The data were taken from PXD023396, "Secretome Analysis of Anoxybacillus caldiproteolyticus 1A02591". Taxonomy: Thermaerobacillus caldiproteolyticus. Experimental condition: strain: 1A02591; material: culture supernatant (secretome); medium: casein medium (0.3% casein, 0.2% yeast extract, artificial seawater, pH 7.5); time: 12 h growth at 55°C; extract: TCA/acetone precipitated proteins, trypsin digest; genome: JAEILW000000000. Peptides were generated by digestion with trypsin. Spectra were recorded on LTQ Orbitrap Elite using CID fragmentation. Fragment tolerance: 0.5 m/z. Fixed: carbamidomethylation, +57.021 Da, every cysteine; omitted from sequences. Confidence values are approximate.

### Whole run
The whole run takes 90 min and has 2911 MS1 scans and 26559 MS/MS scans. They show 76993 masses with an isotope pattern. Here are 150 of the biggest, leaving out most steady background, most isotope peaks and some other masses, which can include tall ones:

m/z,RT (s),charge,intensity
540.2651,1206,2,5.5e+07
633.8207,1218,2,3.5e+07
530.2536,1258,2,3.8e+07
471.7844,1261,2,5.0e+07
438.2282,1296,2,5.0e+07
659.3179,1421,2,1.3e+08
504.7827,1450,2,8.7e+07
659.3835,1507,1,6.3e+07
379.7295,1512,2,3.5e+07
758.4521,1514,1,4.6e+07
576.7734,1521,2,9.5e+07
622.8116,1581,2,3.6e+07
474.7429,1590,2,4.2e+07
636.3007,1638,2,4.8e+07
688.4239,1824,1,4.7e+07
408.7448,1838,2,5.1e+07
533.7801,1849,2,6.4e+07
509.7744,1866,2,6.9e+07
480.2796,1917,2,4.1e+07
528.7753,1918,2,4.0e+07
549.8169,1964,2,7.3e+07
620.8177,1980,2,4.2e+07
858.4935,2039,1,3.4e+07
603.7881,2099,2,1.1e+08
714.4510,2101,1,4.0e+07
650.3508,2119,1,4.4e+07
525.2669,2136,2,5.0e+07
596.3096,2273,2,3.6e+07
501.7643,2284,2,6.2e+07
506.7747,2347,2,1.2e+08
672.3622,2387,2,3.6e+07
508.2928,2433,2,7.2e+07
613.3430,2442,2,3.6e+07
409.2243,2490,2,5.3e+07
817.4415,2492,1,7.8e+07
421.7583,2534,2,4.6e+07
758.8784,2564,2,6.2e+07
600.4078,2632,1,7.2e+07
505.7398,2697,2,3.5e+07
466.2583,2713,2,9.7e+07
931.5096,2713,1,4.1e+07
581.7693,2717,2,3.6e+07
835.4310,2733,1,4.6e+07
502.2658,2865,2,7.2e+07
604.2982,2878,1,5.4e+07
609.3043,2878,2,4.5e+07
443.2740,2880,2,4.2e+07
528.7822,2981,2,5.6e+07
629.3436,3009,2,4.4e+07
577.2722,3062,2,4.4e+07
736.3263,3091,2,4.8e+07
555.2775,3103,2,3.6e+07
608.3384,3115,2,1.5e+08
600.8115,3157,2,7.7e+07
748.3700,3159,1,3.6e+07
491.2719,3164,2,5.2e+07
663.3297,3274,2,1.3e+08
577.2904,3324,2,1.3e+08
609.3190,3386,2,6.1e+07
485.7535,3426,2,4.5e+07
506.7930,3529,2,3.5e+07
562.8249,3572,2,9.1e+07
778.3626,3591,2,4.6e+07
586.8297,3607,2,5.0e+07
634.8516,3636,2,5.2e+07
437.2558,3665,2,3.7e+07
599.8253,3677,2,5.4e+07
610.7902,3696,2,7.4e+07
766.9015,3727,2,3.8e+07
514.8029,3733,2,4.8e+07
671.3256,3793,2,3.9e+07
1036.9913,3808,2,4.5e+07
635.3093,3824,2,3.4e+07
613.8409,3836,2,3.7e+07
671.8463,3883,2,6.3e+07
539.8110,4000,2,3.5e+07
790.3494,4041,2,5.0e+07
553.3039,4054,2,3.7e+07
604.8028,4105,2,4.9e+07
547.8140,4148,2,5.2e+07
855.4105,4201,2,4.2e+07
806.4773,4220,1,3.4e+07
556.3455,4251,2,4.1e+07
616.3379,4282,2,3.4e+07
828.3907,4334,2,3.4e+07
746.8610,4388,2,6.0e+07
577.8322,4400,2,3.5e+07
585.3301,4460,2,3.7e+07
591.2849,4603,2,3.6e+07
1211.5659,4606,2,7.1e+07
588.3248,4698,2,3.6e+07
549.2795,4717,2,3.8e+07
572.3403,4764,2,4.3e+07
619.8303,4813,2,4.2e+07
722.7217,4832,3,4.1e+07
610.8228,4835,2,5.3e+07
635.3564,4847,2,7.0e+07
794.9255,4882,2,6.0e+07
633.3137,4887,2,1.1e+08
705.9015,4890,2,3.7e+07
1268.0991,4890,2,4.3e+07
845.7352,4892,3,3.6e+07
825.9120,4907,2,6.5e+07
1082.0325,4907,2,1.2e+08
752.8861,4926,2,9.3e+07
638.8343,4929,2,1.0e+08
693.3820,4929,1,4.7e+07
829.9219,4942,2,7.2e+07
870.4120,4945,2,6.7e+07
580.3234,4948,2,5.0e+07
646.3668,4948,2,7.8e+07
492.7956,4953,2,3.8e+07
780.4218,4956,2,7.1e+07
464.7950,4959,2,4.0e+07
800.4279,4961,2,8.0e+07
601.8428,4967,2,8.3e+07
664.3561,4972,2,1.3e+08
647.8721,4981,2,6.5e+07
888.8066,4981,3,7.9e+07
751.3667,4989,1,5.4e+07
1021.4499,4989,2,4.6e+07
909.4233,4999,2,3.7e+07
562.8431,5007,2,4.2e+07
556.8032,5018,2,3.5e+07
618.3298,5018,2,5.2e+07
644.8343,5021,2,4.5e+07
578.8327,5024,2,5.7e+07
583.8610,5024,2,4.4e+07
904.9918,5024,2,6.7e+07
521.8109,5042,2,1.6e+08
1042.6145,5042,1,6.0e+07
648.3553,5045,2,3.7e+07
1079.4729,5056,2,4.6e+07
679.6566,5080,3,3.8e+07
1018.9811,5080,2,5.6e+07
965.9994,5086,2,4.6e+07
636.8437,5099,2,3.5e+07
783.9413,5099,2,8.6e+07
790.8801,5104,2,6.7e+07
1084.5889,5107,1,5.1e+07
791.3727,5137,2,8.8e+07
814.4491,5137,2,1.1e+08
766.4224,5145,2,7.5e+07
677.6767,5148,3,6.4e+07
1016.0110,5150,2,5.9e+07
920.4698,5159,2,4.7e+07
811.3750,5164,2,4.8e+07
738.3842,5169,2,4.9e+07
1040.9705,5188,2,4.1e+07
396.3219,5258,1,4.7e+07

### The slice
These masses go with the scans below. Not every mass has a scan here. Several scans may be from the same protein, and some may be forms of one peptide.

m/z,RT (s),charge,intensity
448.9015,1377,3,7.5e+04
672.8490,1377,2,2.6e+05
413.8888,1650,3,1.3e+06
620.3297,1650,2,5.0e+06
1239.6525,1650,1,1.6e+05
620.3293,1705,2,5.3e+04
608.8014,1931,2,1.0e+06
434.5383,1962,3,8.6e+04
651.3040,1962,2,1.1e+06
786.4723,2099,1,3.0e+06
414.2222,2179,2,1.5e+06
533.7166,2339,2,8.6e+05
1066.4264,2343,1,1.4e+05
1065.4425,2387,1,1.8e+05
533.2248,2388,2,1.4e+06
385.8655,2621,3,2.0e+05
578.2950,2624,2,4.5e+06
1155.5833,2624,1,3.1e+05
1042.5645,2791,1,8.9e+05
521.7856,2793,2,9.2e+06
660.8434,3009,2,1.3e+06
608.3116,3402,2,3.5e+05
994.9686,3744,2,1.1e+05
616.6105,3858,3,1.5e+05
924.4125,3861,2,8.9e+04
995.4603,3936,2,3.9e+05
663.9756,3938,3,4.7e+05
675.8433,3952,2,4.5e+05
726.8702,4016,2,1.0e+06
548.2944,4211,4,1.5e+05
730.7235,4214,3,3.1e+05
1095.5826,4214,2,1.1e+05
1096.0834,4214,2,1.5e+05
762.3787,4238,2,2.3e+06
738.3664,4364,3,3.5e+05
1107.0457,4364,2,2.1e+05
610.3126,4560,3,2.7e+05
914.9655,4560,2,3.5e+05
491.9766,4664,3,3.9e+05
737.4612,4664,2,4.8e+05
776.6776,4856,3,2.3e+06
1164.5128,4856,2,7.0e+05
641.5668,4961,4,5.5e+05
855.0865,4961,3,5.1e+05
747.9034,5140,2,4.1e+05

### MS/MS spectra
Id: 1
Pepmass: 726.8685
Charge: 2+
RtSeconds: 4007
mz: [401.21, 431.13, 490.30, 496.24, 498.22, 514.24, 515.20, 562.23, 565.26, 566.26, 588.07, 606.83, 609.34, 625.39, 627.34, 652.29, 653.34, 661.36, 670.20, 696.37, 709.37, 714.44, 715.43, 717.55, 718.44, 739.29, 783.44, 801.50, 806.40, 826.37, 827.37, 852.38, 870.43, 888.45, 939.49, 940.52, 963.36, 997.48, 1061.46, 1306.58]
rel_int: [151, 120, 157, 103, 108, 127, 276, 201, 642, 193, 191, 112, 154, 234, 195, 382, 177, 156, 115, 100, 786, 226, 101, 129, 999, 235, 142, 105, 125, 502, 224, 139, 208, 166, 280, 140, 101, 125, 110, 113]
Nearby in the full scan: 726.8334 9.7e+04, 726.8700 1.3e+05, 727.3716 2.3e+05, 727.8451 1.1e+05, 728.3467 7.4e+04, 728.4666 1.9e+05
Interpreted peaks: b(4) at 401.21; b(5)-H2O at 496.24; b(5) at 514.24; y(5) at 565.26; y(5)+i at 566.26; b(6)-H2O at 609.34; b(6) at 627.34; y(6) at 652.29; y(6)+i at 653.34; b(7)-H2O at 696.37; b(7) at 714.44; b(7)+i at 715.43; y(7) at 739.29; b(8)-H2O at 783.44; b(8) at 801.50; y(8) at 826.37; y(8)+i at 827.37; b(9)-H2O at 870.43; b(9) at 888.45; y(9) at 939.49; y(9)+i at 940.52
Candidate: GTLEIISSSPSQHP (probable, 90%)

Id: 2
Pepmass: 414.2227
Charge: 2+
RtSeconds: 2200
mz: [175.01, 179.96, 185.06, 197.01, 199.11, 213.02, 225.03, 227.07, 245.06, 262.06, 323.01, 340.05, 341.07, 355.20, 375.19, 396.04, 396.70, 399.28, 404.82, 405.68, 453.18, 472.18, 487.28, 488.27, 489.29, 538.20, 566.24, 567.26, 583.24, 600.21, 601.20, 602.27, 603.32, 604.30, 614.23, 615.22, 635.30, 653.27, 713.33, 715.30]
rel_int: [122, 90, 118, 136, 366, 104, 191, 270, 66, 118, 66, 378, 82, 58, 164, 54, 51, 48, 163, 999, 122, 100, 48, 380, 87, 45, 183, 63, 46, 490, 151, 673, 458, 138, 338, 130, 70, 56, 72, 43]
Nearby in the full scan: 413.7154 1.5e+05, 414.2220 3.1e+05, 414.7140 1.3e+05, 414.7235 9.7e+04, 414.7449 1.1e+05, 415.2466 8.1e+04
Interpreted peaks: y(1) at 175.01; a(2) at 199.11; b(2) at 227.07; b(3) at 340.05; y(4) at 488.27; y(4)+i at 489.29; y(5)-H2O at 583.24; y(5) at 601.20; b(6)-H2O at 635.30; b(6) at 653.27
Candidate: EPINQAR (likely, 75%) or anything else (unlikely, 25%)

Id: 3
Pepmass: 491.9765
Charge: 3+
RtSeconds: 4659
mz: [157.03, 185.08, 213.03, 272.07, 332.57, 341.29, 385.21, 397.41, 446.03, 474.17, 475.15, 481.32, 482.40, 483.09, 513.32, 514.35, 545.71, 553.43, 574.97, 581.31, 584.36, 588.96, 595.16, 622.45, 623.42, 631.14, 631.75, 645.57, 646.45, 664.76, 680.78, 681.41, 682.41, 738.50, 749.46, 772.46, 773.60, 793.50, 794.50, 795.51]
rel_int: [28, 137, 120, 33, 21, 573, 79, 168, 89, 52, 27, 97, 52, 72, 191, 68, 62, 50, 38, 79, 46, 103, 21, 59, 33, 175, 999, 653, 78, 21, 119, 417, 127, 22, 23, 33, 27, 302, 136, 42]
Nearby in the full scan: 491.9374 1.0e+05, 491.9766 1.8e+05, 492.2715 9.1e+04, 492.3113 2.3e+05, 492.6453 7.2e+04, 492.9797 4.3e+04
Interpreted peaks: a(2) at 185.08; b(2) at 213.03; y(2) at 272.07; y(6)²⁺ at 341.29; y(3) at 385.21; b(7)²⁺ at 397.41; b(8)²⁺ at 446.03; b(9)²⁺ at 481.32; y(4) at 513.32; y(4)+i at 514.35; y(10)²⁺ at 574.97; y(5) at 584.36; y(11)²⁺ at 631.75; y(12)²⁺ at 680.78; y(6) at 681.41; y(6)+i at 682.41; b(7) at 793.50; b(7)+i at 794.50
Candidate: IVLKPLEPAQLPR (confident, 99%)

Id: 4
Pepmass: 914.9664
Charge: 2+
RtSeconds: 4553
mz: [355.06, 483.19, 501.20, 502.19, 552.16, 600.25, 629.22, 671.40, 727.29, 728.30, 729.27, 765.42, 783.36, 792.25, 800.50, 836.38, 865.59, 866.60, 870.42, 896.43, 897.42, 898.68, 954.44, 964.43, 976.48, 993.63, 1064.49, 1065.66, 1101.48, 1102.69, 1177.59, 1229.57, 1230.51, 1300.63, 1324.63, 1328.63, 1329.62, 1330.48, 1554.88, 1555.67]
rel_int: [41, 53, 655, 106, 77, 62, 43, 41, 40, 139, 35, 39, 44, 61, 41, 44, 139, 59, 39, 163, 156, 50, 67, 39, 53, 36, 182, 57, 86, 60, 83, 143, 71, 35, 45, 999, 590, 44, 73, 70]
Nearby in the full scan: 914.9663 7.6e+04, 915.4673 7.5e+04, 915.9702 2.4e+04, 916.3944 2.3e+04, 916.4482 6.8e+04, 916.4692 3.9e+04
Interpreted peaks: y(4)-H2O at 483.19; y(4) at 501.20; y(4)+i at 502.19; y(5) at 600.25; y(6) at 671.40; y(13)²⁺ at 727.29; y(7) at 728.30; y(7)+i at 729.27; b(6) at 765.42; b(7) at 836.38; y(8) at 865.59; y(8)+i at 866.60; b(8) at 964.43; y(9)-NH3 at 976.48; y(10) at 1064.49; y(10)+i at 1065.66; b(9) at 1101.48; y(11) at 1177.59; b(11) at 1229.57; b(11)+i at 1230.51; a(12) at 1300.63; y(12) at 1324.63; b(12) at 1328.63; b(12)+i at 1329.62; b(14) at 1554.88
Candidate: FVEEFLAQHGAVPEQK (confident, 99%)

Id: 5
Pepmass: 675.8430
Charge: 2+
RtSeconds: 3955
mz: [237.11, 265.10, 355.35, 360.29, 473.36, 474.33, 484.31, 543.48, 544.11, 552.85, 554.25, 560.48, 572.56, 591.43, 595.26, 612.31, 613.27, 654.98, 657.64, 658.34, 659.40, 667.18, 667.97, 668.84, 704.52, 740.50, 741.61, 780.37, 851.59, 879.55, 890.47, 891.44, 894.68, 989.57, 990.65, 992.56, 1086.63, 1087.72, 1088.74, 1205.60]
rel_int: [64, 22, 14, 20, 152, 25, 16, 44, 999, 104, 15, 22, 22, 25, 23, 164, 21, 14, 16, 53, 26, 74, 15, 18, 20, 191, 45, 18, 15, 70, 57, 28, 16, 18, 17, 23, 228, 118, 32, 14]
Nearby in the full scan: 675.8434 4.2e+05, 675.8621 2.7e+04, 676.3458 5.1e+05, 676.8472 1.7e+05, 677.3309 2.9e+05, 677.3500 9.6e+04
Interpreted peaks: a(2) at 237.11; b(2) at 265.10; y(10)²⁺ at 544.11; y(5) at 591.43; y(8) at 890.47; y(8)+i at 891.44; y(10) at 1086.63; y(10)+i at 1087.72
Candidate: TYPVGEISEEVK (likely, 80%) or anything else (unlikely, 20%)

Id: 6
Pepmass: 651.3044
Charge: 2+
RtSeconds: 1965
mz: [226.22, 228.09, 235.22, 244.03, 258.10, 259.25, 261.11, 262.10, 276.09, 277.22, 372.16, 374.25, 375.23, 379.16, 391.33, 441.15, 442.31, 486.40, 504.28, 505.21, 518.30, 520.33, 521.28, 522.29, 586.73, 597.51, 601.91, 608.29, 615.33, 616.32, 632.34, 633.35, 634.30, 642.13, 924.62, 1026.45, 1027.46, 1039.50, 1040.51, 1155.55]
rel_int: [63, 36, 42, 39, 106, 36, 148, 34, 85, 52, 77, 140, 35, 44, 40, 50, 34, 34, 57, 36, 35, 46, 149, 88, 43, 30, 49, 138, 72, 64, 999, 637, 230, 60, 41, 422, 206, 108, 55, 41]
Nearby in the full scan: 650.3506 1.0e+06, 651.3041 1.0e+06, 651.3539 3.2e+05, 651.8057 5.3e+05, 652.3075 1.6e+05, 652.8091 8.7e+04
Interpreted peaks: a(2) at 235.22; y(2)-H2O at 258.10; y(2) at 276.09; y(3)-NH3 at 374.25; y(3)-NH3+i at 375.23; y(3) at 391.33; y(8)²⁺ at 520.33; y(9)²⁺ at 601.91; y(7) at 924.62; b(8) at 1026.45; b(8)+i at 1027.46; y(8) at 1039.50; y(8)+i at 1040.51; b(9) at 1155.55
Candidate: VYDYDRVDEK (probable, 95%)

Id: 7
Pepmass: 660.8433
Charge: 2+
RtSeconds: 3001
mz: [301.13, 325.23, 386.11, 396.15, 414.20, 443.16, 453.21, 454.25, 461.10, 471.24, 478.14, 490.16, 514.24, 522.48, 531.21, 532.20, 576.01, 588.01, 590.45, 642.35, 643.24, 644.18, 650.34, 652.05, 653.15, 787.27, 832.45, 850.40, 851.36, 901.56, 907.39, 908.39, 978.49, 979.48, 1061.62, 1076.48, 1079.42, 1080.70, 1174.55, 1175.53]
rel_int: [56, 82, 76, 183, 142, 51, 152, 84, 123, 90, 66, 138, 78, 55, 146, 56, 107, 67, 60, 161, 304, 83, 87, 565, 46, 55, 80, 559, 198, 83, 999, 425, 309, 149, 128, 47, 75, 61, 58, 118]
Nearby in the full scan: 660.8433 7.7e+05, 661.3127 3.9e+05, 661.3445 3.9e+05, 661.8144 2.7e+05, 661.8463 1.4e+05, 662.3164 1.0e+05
Interpreted peaks: b(4)-H2O at 325.23; a(5) at 386.11; b(5)-H2O at 396.15; b(5) at 414.20; a(6) at 443.16; b(6)-H2O at 453.21; b(6) at 471.24; y(10)-H2O²⁺ at 531.21; y(11)²⁺ at 576.01; y(5) at 590.45; precursor-H2O²⁺ at 652.05; y(7)-H2O at 832.45; y(7) at 850.40; y(7)+i at 851.36; y(8) at 907.39; y(8)+i at 908.39; y(9) at 978.49; y(9)+i at 979.48; y(10) at 1079.42; b(12) at 1174.55
Candidate: LGATAGPYSDQIK (confident, 99%)

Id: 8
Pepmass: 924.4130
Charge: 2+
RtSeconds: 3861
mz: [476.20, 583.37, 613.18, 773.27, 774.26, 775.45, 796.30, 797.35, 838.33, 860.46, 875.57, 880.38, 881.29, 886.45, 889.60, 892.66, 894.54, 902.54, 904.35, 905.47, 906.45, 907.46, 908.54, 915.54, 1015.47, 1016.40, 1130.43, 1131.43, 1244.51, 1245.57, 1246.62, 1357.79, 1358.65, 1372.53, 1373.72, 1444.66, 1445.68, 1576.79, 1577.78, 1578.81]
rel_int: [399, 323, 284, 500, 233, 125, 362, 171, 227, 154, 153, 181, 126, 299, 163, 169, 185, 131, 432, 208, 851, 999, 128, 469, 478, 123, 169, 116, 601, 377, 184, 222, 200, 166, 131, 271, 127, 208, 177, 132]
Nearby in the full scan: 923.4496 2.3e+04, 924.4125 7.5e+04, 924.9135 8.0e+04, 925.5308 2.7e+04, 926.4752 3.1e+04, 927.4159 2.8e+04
Interpreted peaks: y(4) at 476.20; y(5) at 613.18; y(6) at 773.27; y(6)+i at 774.26; y(14)²⁺ at 838.33; y(7) at 886.45; precursor-H2O²⁺ at 915.54; y(8) at 1015.47; y(8)+i at 1016.40; y(9) at 1130.43; y(9)+i at 1131.43; y(10) at 1244.51; y(10)+i at 1245.57; y(11) at 1357.79; y(11)+i at 1358.65; b(12) at 1372.53; b(12)+i at 1373.72; y(12) at 1444.66; y(12)+i at 1445.68; b(14) at 1576.79; b(14)+i at 1577.78
Candidate: ATCASINDEICHGFPR (confident, 99%)

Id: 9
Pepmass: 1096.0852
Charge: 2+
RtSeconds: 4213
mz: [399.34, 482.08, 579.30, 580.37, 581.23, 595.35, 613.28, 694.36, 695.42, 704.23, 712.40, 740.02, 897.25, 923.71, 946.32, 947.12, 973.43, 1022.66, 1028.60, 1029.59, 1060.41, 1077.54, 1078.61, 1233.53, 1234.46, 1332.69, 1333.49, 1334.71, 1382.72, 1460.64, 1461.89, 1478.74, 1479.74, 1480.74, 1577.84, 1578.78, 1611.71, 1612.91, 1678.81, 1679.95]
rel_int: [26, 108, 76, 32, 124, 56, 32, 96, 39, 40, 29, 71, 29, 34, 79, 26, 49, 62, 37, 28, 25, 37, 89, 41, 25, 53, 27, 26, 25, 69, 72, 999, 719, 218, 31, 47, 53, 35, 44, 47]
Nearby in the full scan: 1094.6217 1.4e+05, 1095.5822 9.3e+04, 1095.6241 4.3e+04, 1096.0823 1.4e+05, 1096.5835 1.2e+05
Interpreted peaks: b(4) at 399.34; y(4) at 482.08; y(5) at 579.30; y(5)+i at 580.37; b(6)-H2O at 595.35; b(6) at 613.28; b(7)-H2O at 694.36; b(7)-H2O+i at 695.42; b(7) at 712.40; y(13)²⁺ at 740.02; y(9) at 1028.60; b(12) at 1233.53; b(12)+i at 1234.46; y(13)-H2O at 1460.64; y(13) at 1478.74; y(13)+i at 1479.74; y(14) at 1577.84; b(15) at 1611.71; y(15) at 1678.81; y(15)+i at 1679.95
Candidate: ALDVITVPHTDAYSQPHVVK with an M+1 precursor (confident, 99%)

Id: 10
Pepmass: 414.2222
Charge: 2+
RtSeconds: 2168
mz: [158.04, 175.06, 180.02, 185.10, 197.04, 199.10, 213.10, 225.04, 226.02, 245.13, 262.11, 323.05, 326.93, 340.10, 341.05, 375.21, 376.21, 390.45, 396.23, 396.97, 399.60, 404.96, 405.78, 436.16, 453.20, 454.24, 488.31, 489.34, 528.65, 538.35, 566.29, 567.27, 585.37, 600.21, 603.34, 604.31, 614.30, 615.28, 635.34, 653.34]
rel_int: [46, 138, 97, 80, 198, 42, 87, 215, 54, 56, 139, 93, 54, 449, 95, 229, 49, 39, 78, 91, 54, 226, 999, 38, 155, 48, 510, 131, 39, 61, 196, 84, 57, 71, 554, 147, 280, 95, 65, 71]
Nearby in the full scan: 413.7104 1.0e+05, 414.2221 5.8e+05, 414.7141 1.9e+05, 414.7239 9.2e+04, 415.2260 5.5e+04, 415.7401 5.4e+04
Interpreted peaks: y(1)-NH3 at 158.04; y(1) at 175.06; a(2) at 199.10; b(3) at 340.10; b(4)-H2O at 436.16; y(4) at 488.31; y(4)+i at 489.34; b(6)-H2O at 635.34; b(6) at 653.34
Candidate: EPINQAR (unlikely, 30%) or anything else (likely, 70%)

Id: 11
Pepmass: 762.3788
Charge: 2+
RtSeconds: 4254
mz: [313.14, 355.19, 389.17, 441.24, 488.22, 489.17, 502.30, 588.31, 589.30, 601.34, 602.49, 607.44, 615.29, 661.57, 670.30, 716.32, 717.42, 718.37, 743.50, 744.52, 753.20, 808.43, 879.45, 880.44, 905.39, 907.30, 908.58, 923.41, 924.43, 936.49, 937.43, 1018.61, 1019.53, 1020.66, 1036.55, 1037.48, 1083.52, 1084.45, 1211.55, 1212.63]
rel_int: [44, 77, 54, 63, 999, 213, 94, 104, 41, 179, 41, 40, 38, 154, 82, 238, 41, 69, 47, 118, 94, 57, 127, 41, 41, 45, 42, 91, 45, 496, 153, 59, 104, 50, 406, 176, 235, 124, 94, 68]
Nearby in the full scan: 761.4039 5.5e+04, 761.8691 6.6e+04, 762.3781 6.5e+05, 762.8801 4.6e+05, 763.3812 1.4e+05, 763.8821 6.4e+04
Interpreted peaks: b(3) at 313.14; b(4) at 441.24; y(4) at 488.22; y(4)+i at 489.17; b(5) at 588.31; b(5)+i at 589.30; y(5) at 601.34; y(5)+i at 602.49; y(11)²⁺ at 670.30; y(6) at 716.32; y(6)+i at 717.42; precursor-H2O²⁺ at 753.20; b(7) at 808.43; y(7) at 879.45; y(7)+i at 880.44; b(8)-H2O at 905.39; b(8) at 923.41; b(8)+i at 924.43; y(8) at 936.49; y(8)+i at 937.43; b(9)-H2O at 1018.61; b(9)-NH3 at 1019.53; b(9)-NH3+i at 1020.66; b(9) at 1036.55; b(9)+i at 1037.48; y(9) at 1083.52; y(9)+i at 1084.45; y(10) at 1211.55; y(10)+i at 1212.63
Candidate: LAQQFGYDIPSER (confident, 99%)

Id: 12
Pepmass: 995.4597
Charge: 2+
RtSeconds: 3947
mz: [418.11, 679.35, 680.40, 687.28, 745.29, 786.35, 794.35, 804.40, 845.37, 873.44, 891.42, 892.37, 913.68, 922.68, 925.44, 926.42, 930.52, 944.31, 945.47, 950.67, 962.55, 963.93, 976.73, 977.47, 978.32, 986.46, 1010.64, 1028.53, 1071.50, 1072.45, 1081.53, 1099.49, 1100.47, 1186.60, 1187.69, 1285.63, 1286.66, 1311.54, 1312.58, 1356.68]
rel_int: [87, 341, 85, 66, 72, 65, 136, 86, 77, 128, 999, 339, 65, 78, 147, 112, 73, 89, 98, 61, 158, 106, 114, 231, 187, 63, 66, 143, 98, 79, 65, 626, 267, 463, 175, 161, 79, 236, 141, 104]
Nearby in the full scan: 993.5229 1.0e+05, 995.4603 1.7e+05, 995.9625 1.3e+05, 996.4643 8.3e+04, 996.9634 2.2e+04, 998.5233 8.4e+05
Interpreted peaks: y(6) at 679.35; y(6)+i at 680.40; b(6)-H2O at 687.28; b(7)-H2O at 786.35; y(7) at 794.35; b(7) at 804.40; y(8)-H2O or b(8)-H2O at 873.44; y(8) at 891.42; y(8)+i at 892.37; b(9)-H2O at 944.31; precursor-H2O²⁺ at 986.46; y(9)-H2O at 1010.64; y(9) at 1028.53; a(10) at 1071.50; y(10) or b(10) at 1099.49; y(11) at 1186.60; y(11)+i at 1187.69; y(12) at 1285.63; y(12)+i at 1286.66; b(12) at 1311.54; b(12)+i at 1312.58; y(13) at 1356.68
Candidate: TGECWAVSAHPN(+0.98)GQTFVK (confident, 98%)

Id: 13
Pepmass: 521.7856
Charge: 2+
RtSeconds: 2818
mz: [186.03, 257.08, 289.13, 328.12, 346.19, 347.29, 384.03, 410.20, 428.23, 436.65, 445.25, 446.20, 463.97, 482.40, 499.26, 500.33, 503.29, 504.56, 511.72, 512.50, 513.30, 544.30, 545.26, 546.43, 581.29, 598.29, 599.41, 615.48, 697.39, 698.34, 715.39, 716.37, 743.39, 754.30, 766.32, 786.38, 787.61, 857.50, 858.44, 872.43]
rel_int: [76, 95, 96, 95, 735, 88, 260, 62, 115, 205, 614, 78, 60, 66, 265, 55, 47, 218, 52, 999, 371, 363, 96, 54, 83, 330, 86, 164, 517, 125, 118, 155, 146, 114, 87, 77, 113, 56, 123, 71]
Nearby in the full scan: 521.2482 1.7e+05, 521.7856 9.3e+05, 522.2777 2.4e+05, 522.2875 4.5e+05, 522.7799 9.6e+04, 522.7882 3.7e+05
Interpreted peaks: y(2) at 289.13; y(3)-H2O at 328.12; y(3) at 346.19; b(4)-H2O at 410.20; b(4) at 428.23; y(8)²⁺ at 436.65; y(4) at 445.25; y(4)+i at 446.20; b(5) at 499.26; b(5)+i at 500.33; precursor-H2O²⁺ at 512.50; y(5) at 544.30; y(5)+i at 545.26; b(6)-NH3 at 581.29; b(6) at 598.29; b(6)+i at 599.41; y(6) at 615.48; b(7) at 697.39; b(7)+i at 698.34; y(7) at 743.39; b(8) at 754.30; y(8) at 872.43
Candidate: GIEQAVVGNR (confident, 99%)

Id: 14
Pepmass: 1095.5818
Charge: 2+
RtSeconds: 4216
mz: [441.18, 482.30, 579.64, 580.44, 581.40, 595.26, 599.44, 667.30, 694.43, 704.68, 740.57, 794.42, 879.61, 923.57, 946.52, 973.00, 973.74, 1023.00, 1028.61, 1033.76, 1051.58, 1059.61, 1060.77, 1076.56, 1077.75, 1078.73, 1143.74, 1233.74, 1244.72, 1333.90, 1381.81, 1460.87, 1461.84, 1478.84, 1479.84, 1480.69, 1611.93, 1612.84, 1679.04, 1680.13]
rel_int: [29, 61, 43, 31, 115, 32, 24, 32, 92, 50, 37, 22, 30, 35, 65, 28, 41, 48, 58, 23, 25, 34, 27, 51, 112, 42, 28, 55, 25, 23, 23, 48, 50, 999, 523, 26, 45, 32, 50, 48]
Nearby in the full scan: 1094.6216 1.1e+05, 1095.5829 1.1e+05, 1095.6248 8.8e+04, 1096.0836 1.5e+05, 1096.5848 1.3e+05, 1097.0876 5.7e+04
Interpreted peaks: y(4) at 482.30; y(5) at 579.64; b(6)-H2O at 595.26; b(7)-H2O at 694.43; y(7) at 794.42; b(9) at 946.52; y(9) at 1028.61; y(10) at 1143.74; b(12) at 1233.74; y(11) at 1244.72; y(12) at 1381.81; y(13)-H2O at 1460.87; y(13)-NH3 at 1461.84; y(13) at 1478.84; y(13)+i at 1479.84; b(15) at 1611.93; b(15)+i at 1612.84; y(15) at 1679.04; y(15)+i at 1680.13
Candidate: ALDVITVPHTDAYSQPHVVK (confident, 99%)

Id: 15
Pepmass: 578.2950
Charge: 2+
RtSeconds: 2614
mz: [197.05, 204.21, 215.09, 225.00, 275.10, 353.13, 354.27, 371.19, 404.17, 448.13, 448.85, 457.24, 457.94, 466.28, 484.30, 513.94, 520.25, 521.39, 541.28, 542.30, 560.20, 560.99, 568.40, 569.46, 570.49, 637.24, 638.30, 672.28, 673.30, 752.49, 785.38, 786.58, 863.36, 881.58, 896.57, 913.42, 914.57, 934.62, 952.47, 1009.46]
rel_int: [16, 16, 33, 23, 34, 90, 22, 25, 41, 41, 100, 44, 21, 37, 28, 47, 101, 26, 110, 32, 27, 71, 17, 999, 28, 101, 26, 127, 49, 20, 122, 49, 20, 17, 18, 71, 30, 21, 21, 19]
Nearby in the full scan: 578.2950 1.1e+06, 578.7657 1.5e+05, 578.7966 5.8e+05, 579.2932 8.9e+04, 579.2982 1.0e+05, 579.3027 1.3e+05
Interpreted peaks: y(2) at 204.21; a(2) at 215.09; b(2)-H2O at 225.00; y(3) at 275.10; b(3)-H2O at 353.13; b(3) at 371.19; y(4) at 404.17; y(8)²⁺ at 457.24; b(4)-H2O at 466.28; b(4) at 484.30; y(9)²⁺ at 513.94; y(5) at 541.28; y(5)+i at 542.30; precursor-H2O²⁺ at 569.46; y(6) at 672.28; y(6)+i at 673.30; y(7) at 785.38; b(7)-H2O at 863.36; y(8) at 913.42; y(8)+i at 914.57; b(8) at 952.47
Candidate: EIQLMHEAGK (confident, 99%)

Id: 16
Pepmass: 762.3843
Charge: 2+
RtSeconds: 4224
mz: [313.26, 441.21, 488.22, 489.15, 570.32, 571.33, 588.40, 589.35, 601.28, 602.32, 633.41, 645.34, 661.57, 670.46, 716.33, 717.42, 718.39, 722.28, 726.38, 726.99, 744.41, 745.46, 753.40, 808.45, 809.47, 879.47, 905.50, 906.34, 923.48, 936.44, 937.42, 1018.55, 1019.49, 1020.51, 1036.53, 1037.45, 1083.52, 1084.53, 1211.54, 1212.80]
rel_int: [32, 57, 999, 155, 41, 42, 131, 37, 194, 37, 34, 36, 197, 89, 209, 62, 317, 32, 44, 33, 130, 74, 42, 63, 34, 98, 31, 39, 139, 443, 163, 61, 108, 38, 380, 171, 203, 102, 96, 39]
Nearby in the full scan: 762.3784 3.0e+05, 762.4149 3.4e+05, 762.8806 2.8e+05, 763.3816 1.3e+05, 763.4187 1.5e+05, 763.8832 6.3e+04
Same precursor as scan 11 and at about the same time. Recurring here: scan 11's y(4), y(5), y(6), y(7), y(8), y(9), y(10) and y(11)²⁺.
Interpreted peaks: b(3) at 313.26; b(4) at 441.21; y(4) at 488.22; y(4)+i at 489.15; b(5)-H2O at 570.32; b(5)-NH3 at 571.33; b(5) at 588.40; b(5)+i at 589.35; y(5) at 601.28; y(5)+i at 602.32; b(6) at 645.34; y(11)-H2O²⁺ at 661.57; y(11)²⁺ at 670.46; y(6) at 716.33; y(6)+i at 717.42; precursor-H2O²⁺ at 753.40; b(7) at 808.45; b(7)+i at 809.47; y(7) at 879.47; b(8)-H2O at 905.50; b(8)-NH3 at 906.34; b(8) at 923.48; y(8) at 936.44; y(8)+i at 937.42; b(9)-H2O at 1018.55; b(9)-NH3 at 1019.49; b(9)-NH3+i at 1020.51; b(9) at 1036.53; b(9)+i at 1037.45; y(9) at 1083.52; y(9)+i at 1084.53; y(10) at 1211.54
Candidate: LAQQFGYDIPSER (probable, 90%)

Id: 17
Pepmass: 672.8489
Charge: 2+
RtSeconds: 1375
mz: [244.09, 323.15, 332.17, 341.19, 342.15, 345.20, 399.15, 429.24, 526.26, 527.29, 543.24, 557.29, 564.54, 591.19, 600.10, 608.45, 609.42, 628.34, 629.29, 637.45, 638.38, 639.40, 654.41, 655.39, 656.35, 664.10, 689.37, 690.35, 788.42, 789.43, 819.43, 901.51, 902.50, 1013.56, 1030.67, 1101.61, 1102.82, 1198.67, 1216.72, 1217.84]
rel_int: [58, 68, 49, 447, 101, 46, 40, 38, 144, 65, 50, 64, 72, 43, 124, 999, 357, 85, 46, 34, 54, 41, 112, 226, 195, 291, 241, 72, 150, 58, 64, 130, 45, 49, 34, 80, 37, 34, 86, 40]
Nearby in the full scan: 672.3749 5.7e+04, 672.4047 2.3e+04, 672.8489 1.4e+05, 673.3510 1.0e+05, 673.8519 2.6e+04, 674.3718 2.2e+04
Interpreted peaks: b(2) at 244.09; y(3) at 332.17; y(6)²⁺ at 345.20; y(5) at 526.26; y(5)+i at 527.29; b(5) at 557.29; b(11)²⁺ or y(11)-H2O²⁺ at 600.10; a(6) at 628.34; b(6)-H2O at 638.38; precursor-H2O²⁺ at 664.10; y(6) at 689.37; y(6)+i at 690.35; y(7) at 788.42; y(7)+i at 789.43; b(7) at 819.43; y(8) at 901.51; y(8)+i at 902.50; y(9) at 1030.67; y(10) at 1101.61; y(11) at 1216.72; y(11)+i at 1217.84
Candidate: KDAELVYGHNAK (confident, 99%)

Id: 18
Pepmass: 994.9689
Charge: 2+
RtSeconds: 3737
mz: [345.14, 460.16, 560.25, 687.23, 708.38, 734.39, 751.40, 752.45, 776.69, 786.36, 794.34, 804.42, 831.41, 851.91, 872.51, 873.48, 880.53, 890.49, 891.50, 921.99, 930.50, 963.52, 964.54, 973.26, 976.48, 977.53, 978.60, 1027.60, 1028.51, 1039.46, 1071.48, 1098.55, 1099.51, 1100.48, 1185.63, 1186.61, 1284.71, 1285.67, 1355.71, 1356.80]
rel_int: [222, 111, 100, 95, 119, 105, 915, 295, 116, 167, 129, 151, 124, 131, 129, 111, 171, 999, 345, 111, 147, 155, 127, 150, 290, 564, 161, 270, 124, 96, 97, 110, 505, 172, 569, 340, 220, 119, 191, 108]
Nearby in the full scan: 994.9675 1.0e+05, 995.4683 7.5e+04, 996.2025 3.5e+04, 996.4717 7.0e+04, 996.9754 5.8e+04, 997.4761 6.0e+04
Interpreted peaks: b(6)-H2O at 687.23; b(7)-H2O at 786.36; b(7) at 804.42; y(15)²⁺ at 851.91; y(8)-H2O or b(16)²⁺ at 872.51; y(8) at 890.49; b(17)²⁺ at 921.99; y(9) at 1027.60; y(9)+i at 1028.51; a(10) at 1071.48; y(10) at 1098.55; b(10) at 1099.51; b(10)+i at 1100.48; y(11) at 1185.63; y(11)+i at 1186.61; y(12) at 1284.71; y(12)+i at 1285.67; y(13) at 1355.71; y(13)+i at 1356.80
Candidate: TGECWAVSAHPNGQTFVK (confident, 99%)

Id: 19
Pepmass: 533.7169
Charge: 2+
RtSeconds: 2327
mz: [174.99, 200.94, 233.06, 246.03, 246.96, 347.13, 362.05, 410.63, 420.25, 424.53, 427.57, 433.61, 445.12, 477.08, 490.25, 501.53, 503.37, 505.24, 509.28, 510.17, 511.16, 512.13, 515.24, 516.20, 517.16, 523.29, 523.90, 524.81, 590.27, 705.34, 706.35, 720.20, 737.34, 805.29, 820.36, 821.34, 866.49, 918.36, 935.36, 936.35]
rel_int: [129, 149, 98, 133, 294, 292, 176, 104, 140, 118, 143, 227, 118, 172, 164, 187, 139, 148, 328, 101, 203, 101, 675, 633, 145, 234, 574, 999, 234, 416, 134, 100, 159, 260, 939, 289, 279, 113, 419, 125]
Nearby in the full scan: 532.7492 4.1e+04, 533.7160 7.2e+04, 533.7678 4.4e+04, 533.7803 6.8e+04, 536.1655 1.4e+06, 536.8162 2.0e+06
Interpreted peaks: y(1) at 174.99; y(2) at 246.03; b(2) at 246.96; y(3) at 347.13; b(3) at 362.05; y(7)²⁺ at 410.63; b(4) at 477.08; precursor-H2O²⁺ at 524.81; y(5) at 590.27; y(6) at 705.34; y(6)+i at 706.35; b(6) at 720.20; y(7) at 820.36; y(8)-NH3 at 918.36; y(8) at 935.36; y(8)+i at 936.35
Candidate: MDDN(+0.98)GWTAR (confident, 99%)

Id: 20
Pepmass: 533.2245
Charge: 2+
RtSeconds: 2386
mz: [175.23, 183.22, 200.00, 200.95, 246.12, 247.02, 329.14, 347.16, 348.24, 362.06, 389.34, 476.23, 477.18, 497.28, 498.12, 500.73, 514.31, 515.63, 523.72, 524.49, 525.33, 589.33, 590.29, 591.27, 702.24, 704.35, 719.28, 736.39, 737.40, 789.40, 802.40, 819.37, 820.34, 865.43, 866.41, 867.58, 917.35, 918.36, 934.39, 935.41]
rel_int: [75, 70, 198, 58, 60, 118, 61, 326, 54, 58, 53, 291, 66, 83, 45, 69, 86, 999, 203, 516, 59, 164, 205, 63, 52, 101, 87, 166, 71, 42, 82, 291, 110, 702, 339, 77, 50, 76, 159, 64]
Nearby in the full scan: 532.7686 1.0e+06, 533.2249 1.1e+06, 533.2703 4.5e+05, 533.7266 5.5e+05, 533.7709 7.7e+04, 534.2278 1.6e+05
Against scan 19, the neutral mass is about 0.98 Da lighter. Shared peaks include that scan's b(2), b(3), y(1), y(2), y(3) and y(5).
Interpreted peaks: y(1) at 175.23; y(2) at 246.12; b(2) at 247.02; y(3)-H2O at 329.14; y(3) at 347.16; b(3) at 362.06; b(4) at 476.23; b(4)+i at 477.18; precursor-H2O²⁺ at 524.49; y(5) at 590.29; y(5)+i at 591.27; b(6)-NH3 at 702.24; y(6) at 704.35; b(6) at 719.28; y(7)-NH3 or b(7)-H2O at 802.40; y(7) at 819.37; b(7) at 820.34; y(8)-NH3 at 917.35; y(8) at 934.39; y(8)+i at 935.41
Candidate: MDDNGWTAR (confident, 99%)

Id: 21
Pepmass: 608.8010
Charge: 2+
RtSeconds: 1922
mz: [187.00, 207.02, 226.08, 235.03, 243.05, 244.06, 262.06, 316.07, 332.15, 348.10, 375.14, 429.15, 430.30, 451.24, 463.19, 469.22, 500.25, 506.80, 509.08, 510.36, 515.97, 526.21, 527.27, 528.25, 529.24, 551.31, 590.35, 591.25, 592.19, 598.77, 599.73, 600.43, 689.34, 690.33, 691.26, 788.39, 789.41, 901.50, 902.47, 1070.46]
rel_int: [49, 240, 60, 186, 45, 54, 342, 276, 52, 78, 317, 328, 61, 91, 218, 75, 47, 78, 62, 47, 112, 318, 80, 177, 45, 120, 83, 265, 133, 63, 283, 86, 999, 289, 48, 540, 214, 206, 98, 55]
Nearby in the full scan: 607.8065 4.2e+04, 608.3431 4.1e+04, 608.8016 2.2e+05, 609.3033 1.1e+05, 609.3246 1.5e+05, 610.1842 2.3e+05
Against scan 17, the neutral mass is about 128.10 Da lighter. Recurring here: scan 17's y(3), y(5), y(6), y(7) and y(8). Moved by the same mass: scan 17's b(5) to 429.15 (b(4) here).
Interpreted peaks: b(2) at 187.00; b(3) at 316.07; y(3) at 332.15; b(4) at 429.15; b(4)+i at 430.30; y(4)-H2O or y(8)²⁺ at 451.24; y(4) at 469.22; y(9)-H2O²⁺ at 506.80; b(5)-H2O at 510.36; y(9)²⁺ at 515.97; y(5) at 526.21; y(5)+i at 527.27; b(5) at 528.25; b(5)+i at 529.24; y(10)²⁺ at 551.31; precursor-H2O²⁺ at 599.73; y(6) at 689.34; y(6)+i at 690.33; y(7) at 788.39; y(7)+i at 789.41; y(8) at 901.50; y(8)+i at 902.47; b(10) at 1070.46
Candidate: DAELVYGHNAK (confident, 99%)

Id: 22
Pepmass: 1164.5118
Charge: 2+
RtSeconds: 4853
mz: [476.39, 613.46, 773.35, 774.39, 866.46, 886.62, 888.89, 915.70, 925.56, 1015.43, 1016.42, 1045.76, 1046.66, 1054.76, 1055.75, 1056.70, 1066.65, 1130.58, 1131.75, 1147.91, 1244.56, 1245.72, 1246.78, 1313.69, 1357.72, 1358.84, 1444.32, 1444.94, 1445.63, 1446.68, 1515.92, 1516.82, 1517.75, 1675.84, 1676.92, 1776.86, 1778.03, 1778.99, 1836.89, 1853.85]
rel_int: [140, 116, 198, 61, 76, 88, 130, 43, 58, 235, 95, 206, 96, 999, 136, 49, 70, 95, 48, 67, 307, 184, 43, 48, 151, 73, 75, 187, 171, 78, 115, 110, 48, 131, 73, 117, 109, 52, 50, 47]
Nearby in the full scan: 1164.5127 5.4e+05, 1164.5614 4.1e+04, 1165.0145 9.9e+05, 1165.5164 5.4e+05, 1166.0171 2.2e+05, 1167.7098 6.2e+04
Relative to scan 8, the neutral mass is about 480.20 Da heavier. The peaks in common include that scan's y(5), y(6), y(7), y(8), y(9), y(10), y(11) and y(12).
Interpreted peaks: y(4) at 476.39; y(5) at 613.46; y(6) at 773.35; y(6)+i at 774.39; b(8)-H2O at 866.46; y(7) at 886.62; y(15)²⁺ at 888.89; y(16)-H2O²⁺ at 915.70; y(8) at 1015.43; y(8)+i at 1016.42; y(18)-H2O²⁺ at 1045.76; y(18)²⁺ at 1054.76; b(10)-H2O at 1066.65; y(9) at 1130.58; y(9)+i at 1131.75; y(10) at 1244.56; y(10)+i at 1245.72; b(12) at 1313.69; y(11) at 1357.72; y(11)+i at 1358.84; y(12) at 1444.94; y(13) at 1515.92; y(13)+i at 1516.82; y(14) at 1675.84; y(14)+i at 1676.92; y(15) at 1776.86; y(15)+i at 1778.03
Candidate: GYPYATCASINDEICHGFPR (confident, 99%)

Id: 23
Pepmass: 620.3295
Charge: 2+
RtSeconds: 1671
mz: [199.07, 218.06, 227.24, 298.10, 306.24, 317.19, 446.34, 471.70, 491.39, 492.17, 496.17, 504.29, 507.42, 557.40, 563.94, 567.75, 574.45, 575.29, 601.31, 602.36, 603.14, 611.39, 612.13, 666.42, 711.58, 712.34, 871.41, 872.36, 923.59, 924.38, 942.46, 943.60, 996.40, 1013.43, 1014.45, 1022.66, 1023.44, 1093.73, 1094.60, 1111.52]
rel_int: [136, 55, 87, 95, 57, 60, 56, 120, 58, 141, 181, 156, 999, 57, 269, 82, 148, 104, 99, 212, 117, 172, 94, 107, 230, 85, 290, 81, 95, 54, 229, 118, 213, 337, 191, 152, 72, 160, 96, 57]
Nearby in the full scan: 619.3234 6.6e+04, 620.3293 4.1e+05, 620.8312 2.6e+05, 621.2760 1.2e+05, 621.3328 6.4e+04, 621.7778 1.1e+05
Interpreted peaks: a(2) at 199.07; y(2) at 218.06; b(2) at 227.24; b(3) at 298.10; y(3) at 317.19; y(4) at 446.34; y(9)²⁺ at 507.42; y(5)-NH3 at 557.40; y(10)²⁺ at 563.94; y(5) at 574.45; precursor-H2O²⁺ at 611.39; b(6) at 666.42; y(6) at 711.58; y(7) at 871.41; y(7)+i at 872.36; b(8) at 923.59; y(8) at 942.46; y(8)+i at 943.60; y(9) at 1013.43; y(9)+i at 1014.45; b(9) at 1022.66; b(10) at 1093.73; b(10)+i at 1094.60
Candidate: LLAACHQEVAK (confident, 99%)

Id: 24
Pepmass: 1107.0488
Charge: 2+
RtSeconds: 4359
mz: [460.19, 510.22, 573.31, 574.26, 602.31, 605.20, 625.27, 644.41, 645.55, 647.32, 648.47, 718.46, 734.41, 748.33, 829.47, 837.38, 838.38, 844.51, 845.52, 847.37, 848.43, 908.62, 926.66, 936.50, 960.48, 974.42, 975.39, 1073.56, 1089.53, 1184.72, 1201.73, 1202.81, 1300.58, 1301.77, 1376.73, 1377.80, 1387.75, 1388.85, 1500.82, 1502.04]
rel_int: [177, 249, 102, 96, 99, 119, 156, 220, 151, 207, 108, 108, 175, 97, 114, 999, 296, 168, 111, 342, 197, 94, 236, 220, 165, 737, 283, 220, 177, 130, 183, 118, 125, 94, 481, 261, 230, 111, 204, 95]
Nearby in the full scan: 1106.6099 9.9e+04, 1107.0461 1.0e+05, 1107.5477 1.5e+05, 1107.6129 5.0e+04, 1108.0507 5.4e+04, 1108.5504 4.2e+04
Interpreted peaks: b(5)-NH3 or y(4) at 510.22; y(5) at 625.27; y(7) at 837.38; y(7)+i at 838.38; y(17)²⁺ at 936.50; y(8) at 974.42; y(8)+i at 975.39; y(9) at 1073.56; y(11) at 1300.58; y(11)+i at 1301.77; b(13) at 1376.73; b(13)+i at 1377.80; y(12) at 1387.75; y(12)+i at 1388.85; y(13) at 1500.82
Candidate: ILDANADLSVQVHPDDTYAR (confident, 99%)

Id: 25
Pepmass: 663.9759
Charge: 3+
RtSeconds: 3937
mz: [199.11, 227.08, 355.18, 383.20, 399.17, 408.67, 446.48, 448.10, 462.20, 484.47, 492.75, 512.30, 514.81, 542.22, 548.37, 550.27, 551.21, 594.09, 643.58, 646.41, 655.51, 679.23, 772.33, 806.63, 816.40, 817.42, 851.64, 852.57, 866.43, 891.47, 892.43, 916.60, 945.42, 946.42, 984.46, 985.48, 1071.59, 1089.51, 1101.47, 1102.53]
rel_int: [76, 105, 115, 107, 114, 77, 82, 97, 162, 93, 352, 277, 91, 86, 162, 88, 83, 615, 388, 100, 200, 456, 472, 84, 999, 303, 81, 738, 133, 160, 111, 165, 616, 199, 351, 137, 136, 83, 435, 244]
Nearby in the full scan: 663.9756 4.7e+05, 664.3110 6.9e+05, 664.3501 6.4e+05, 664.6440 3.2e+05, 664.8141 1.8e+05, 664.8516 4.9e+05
Interpreted peaks: y(8)²⁺ or b(8)²⁺ at 446.48; b(4) at 448.10; y(9)²⁺ at 514.81; b(10)²⁺ or y(10)²⁺ at 550.27; y(11)²⁺ at 594.09; y(12)²⁺ at 643.58; y(6) or y(13)²⁺ at 679.23; y(14)²⁺ at 772.33; y(8) or b(8) at 891.47; y(16)²⁺ at 916.60; y(17)²⁺ at 945.42
Candidate: TGECWAVSAHPN(+0.98)GQTFVK (probable, 90%)

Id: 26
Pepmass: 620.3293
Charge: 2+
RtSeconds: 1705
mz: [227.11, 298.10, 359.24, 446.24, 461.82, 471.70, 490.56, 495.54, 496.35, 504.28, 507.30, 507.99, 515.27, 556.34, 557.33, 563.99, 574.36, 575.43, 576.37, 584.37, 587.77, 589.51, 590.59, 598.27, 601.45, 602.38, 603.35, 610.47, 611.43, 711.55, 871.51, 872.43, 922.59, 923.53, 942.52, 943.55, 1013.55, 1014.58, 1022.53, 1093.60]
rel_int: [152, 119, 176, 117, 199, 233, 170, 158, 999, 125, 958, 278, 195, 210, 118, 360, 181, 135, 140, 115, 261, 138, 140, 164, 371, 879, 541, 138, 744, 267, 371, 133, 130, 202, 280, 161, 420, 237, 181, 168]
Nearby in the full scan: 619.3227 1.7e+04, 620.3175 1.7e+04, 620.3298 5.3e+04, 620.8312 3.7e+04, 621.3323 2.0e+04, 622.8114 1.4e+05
Same precursor as scan 23. The peaks in common include that scan's y(4), y(5), y(6), y(7), y(8), y(9), y(9)²⁺ and y(10)²⁺.
Interpreted peaks: b(2) at 227.11; y(4) at 446.24; y(8)²⁺ at 471.70; y(9)²⁺ at 507.30; y(5)-H2O at 556.34; y(10)²⁺ at 563.99; y(5) at 574.36; precursor-H2O²⁺ at 611.43; y(6) at 711.55; y(7) at 871.51; y(7)+i at 872.43; b(8) at 923.53; y(8) at 942.52; y(8)+i at 943.55; y(9) at 1013.55; y(9)+i at 1014.58; b(9) at 1022.53; b(10) at 1093.60
Candidate: LLAACHQEVAK (confident, 99%)

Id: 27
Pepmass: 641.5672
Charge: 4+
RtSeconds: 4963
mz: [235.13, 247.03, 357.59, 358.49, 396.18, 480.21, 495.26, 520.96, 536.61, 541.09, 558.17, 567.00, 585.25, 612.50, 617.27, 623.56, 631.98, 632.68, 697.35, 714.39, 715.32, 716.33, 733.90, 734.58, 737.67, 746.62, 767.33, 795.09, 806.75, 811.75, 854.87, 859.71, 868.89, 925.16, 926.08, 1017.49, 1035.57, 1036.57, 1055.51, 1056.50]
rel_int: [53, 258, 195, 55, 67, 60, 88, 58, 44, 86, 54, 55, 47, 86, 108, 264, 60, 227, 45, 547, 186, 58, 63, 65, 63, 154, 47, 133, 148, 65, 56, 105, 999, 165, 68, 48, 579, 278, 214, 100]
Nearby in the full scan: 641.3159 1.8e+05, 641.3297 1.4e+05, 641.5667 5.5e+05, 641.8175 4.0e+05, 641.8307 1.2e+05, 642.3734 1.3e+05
Interpreted peaks: a(2) at 235.13; y(6)²⁺ at 357.59; y(4) at 480.21; b(5) at 558.17; y(16)³⁺ at 612.50; y(5) or b(12)²⁺ at 617.27; y(6)-NH3 at 697.35; y(6) at 714.39; y(6)+i at 715.32; b(14)²⁺ at 746.62; b(8)-H2O at 767.33; b(15)²⁺ at 795.09; b(16)-H2O²⁺ at 859.71; b(16)²⁺ at 868.89; b(17)²⁺ at 925.16
Candidate: DFTGHGIGPTIHEEPFIPHFGEK with an M+1 precursor (probable, 90%)

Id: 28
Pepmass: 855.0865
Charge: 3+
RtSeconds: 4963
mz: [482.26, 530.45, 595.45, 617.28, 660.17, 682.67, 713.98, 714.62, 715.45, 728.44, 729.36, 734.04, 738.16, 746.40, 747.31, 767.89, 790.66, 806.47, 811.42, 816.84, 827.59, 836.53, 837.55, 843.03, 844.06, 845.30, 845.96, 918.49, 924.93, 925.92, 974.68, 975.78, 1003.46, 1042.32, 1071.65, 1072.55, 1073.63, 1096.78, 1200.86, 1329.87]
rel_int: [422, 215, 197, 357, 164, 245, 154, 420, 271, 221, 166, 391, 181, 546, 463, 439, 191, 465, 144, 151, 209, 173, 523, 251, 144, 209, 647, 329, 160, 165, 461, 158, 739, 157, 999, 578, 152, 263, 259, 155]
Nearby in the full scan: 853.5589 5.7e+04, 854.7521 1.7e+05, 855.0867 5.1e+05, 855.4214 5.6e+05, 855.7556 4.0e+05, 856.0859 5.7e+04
Interpreted peaks: a(5) or b(15)³⁺ at 530.45; y(6) at 714.62; b(7) at 728.44; y(12)²⁺ or y(20)³⁺ at 734.04; b(14)²⁺ at 746.40; y(13)²⁺ at 790.66; b(22)³⁺ at 806.47; y(22)³⁺ at 816.84; y(7) at 827.59; b(17)²⁺ at 924.93; y(8) at 974.68; y(8)+i at 975.78; y(18)²⁺ at 1003.46; b(19)²⁺ at 1042.32; y(9) or y(19)²⁺ at 1071.65; b(11) at 1096.78; y(10) at 1200.86; y(11) at 1329.87
Candidate: DFTGHGIGPTIHEEPFIPHFGEK with an M+1 precursor (confident, 99%)

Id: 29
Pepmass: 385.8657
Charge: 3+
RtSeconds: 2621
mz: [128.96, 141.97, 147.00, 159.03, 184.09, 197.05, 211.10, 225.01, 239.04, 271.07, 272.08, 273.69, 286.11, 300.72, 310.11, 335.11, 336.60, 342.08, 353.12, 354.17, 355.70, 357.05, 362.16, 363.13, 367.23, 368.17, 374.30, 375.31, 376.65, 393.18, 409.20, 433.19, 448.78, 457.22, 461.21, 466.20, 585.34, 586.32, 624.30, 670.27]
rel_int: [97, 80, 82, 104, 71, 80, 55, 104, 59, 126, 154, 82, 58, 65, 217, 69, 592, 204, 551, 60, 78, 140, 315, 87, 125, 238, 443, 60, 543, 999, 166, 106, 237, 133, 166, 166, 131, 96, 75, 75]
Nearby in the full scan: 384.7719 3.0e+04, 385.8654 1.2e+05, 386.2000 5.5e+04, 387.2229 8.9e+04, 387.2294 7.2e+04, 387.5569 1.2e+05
Interpreted peaks: y(1) at 147.00; y(6)³⁺ or b(2)-H2O at 225.01; y(5)²⁺ at 271.07; y(6)²⁺ at 336.60; b(3)-H2O at 353.12; b(6)²⁺ at 376.65; y(7)²⁺ at 393.18; y(8)²⁺ at 457.22; b(4)-H2O at 466.20
Candidate: EIQLMHEAGK (confident, 99%)

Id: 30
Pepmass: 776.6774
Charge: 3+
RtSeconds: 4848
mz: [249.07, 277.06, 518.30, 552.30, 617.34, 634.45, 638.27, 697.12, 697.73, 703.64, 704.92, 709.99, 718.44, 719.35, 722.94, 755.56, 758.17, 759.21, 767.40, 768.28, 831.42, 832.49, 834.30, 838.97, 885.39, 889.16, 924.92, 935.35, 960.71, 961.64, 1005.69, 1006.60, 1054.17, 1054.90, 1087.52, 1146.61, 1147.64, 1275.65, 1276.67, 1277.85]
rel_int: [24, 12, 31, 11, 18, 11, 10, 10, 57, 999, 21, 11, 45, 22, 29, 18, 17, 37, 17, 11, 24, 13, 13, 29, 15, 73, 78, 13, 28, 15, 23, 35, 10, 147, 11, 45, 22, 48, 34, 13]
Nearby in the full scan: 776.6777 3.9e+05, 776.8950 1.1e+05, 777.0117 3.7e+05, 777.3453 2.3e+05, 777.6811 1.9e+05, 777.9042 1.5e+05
Interpreted peaks: y(18)³⁺ at 703.64; y(12)²⁺ at 722.94; y(15)²⁺ at 889.16; y(18)²⁺ at 1054.90
Candidate: GYPYATCASINDEICHGFPR (probable, 90%)

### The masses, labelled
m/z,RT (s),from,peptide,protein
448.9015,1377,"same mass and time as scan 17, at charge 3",KDAELVYGHNAK,Mannose-6-phosphate isomerase (A0A7V9Z5M8)
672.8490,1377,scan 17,KDAELVYGHNAK,Mannose-6-phosphate isomerase (A0A7V9Z5M8)
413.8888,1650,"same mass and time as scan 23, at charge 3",LLAACHQEVAK,map
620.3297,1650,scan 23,LLAACHQEVAK,map
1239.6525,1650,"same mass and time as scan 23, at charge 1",LLAACHQEVAK,map
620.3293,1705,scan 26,LLAACHQEVAK,map
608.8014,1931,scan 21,DAELVYGHNAK,Mannose-6-phosphate isomerase (A0A7V9Z5M8)
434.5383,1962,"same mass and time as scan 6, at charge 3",VYDYDRVDEK,Mannose-6-phosphate isomerase (A0A7V9Z5M8)
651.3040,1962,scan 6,VYDYDRVDEK,Mannose-6-phosphate isomerase (A0A7V9Z5M8)
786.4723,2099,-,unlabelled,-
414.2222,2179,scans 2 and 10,EPINQAR (uncertain),"Lipoprotein (A0A7W0BZ24), if the peptide is right"
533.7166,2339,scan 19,MDDN(+0.98)GWTAR,map
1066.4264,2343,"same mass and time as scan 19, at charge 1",MDDN(+0.98)GWTAR,map
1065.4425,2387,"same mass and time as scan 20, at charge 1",MDDNGWTAR,map
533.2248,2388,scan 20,MDDNGWTAR,map
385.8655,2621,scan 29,EIQLMHEAGK,map
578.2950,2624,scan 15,EIQLMHEAGK,map
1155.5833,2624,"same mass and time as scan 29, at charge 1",EIQLMHEAGK,map
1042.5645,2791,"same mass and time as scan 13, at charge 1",GIEQAVVGNR,map
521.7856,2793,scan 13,GIEQAVVGNR,map
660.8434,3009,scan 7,LGATAGPYSDQIK,Lipoprotein (A0A7W0BZ24)
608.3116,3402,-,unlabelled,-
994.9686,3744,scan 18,TGECWAVSAHPNGQTFVK,Mannose-6-phosphate isomerase (A0A7V9Z5M8)
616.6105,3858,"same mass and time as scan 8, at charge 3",ATCASINDEICHGFPR,map
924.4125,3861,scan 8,ATCASINDEICHGFPR,map
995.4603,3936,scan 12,TGECWAVSAHPN(+0.98)GQTFVK,Mannose-6-phosphate isomerase (A0A7V9Z5M8)
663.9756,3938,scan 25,TGECWAVSAHPN(+0.98)GQTFVK,Mannose-6-phosphate isomerase (A0A7V9Z5M8)
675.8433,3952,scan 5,TYPVGEISEEVK (uncertain),"map, if the peptide is right"
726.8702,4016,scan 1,GTLEIISSSPSQHP,Mannose-6-phosphate isomerase (A0A7V9Z5M8)
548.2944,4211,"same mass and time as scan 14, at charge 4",ALDVITVPHTDAYSQPHVVK,Mannose-6-phosphate isomerase (A0A7V9Z5M8)
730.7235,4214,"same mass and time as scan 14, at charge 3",ALDVITVPHTDAYSQPHVVK,Mannose-6-phosphate isomerase (A0A7V9Z5M8)
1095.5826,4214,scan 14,ALDVITVPHTDAYSQPHVVK,Mannose-6-phosphate isomerase (A0A7V9Z5M8)
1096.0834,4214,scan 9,ALDVITVPHTDAYSQPHVVK with an M+1 precursor,Mannose-6-phosphate isomerase (A0A7V9Z5M8)
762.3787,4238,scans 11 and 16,LAQQFGYDIPSER,Mannose-6-phosphate isomerase (A0A7V9Z5M8)
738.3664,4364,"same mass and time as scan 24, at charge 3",ILDANADLSVQVHPDDTYAR,Mannose-6-phosphate isomerase (A0A7V9Z5M8)
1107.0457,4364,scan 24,ILDANADLSVQVHPDDTYAR,Mannose-6-phosphate isomerase (A0A7V9Z5M8)
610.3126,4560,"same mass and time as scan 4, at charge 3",FVEEFLAQHGAVPEQK,map
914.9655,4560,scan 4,FVEEFLAQHGAVPEQK,map
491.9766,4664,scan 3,IVLKPLEPAQLPR,Lipoprotein (A0A7W0BZ24)
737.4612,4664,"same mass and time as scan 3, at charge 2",IVLKPLEPAQLPR,Lipoprotein (A0A7W0BZ24)
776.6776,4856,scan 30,GYPYATCASINDEICHGFPR,map
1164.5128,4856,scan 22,GYPYATCASINDEICHGFPR,map
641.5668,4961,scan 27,DFTGHGIGPTIHEEPFIPHFGEK with an M+1 precursor,map
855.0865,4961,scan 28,DFTGHGIGPTIHEEPFIPHFGEK with an M+1 precursor,map
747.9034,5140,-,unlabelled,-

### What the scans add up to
- Scans 1, 6, 9, 11, 12, 14, 16, 17, 18, 21, 24 and 25: 8 peptides of Mannose-6-phosphate isomerase (HNR31_001148, A0A7V9Z5M8, Thermaerobacillus caldiproteolyticus). These scans cover residues 22-52, 86-105, 125-136, 194-203, 214-233 and 307-320 of its 320 residues.
- Scans 3 and 7: 2 peptides of Lipoprotein (HNR31_003101, A0A7W0BZ24, Thermaerobacillus caldiproteolyticus). These scans cover residues 38-50 and 181-193 of its 276 residues. Scans 2 and 10 may belong here too.
- Scans 4, 8, 13, 15, 19, 20, 22, 23, 26, 27, 28, 29 and 30: 8 peptides of Methionine aminopeptidase (map, A0A7V9Z8L2, Thermaerobacillus caldiproteolyticus). These scans cover residues 9-29, 43-58, 62-81, 133-142, 164-186 and 213-221 of its 248 residues. Scan 5 may belong here too.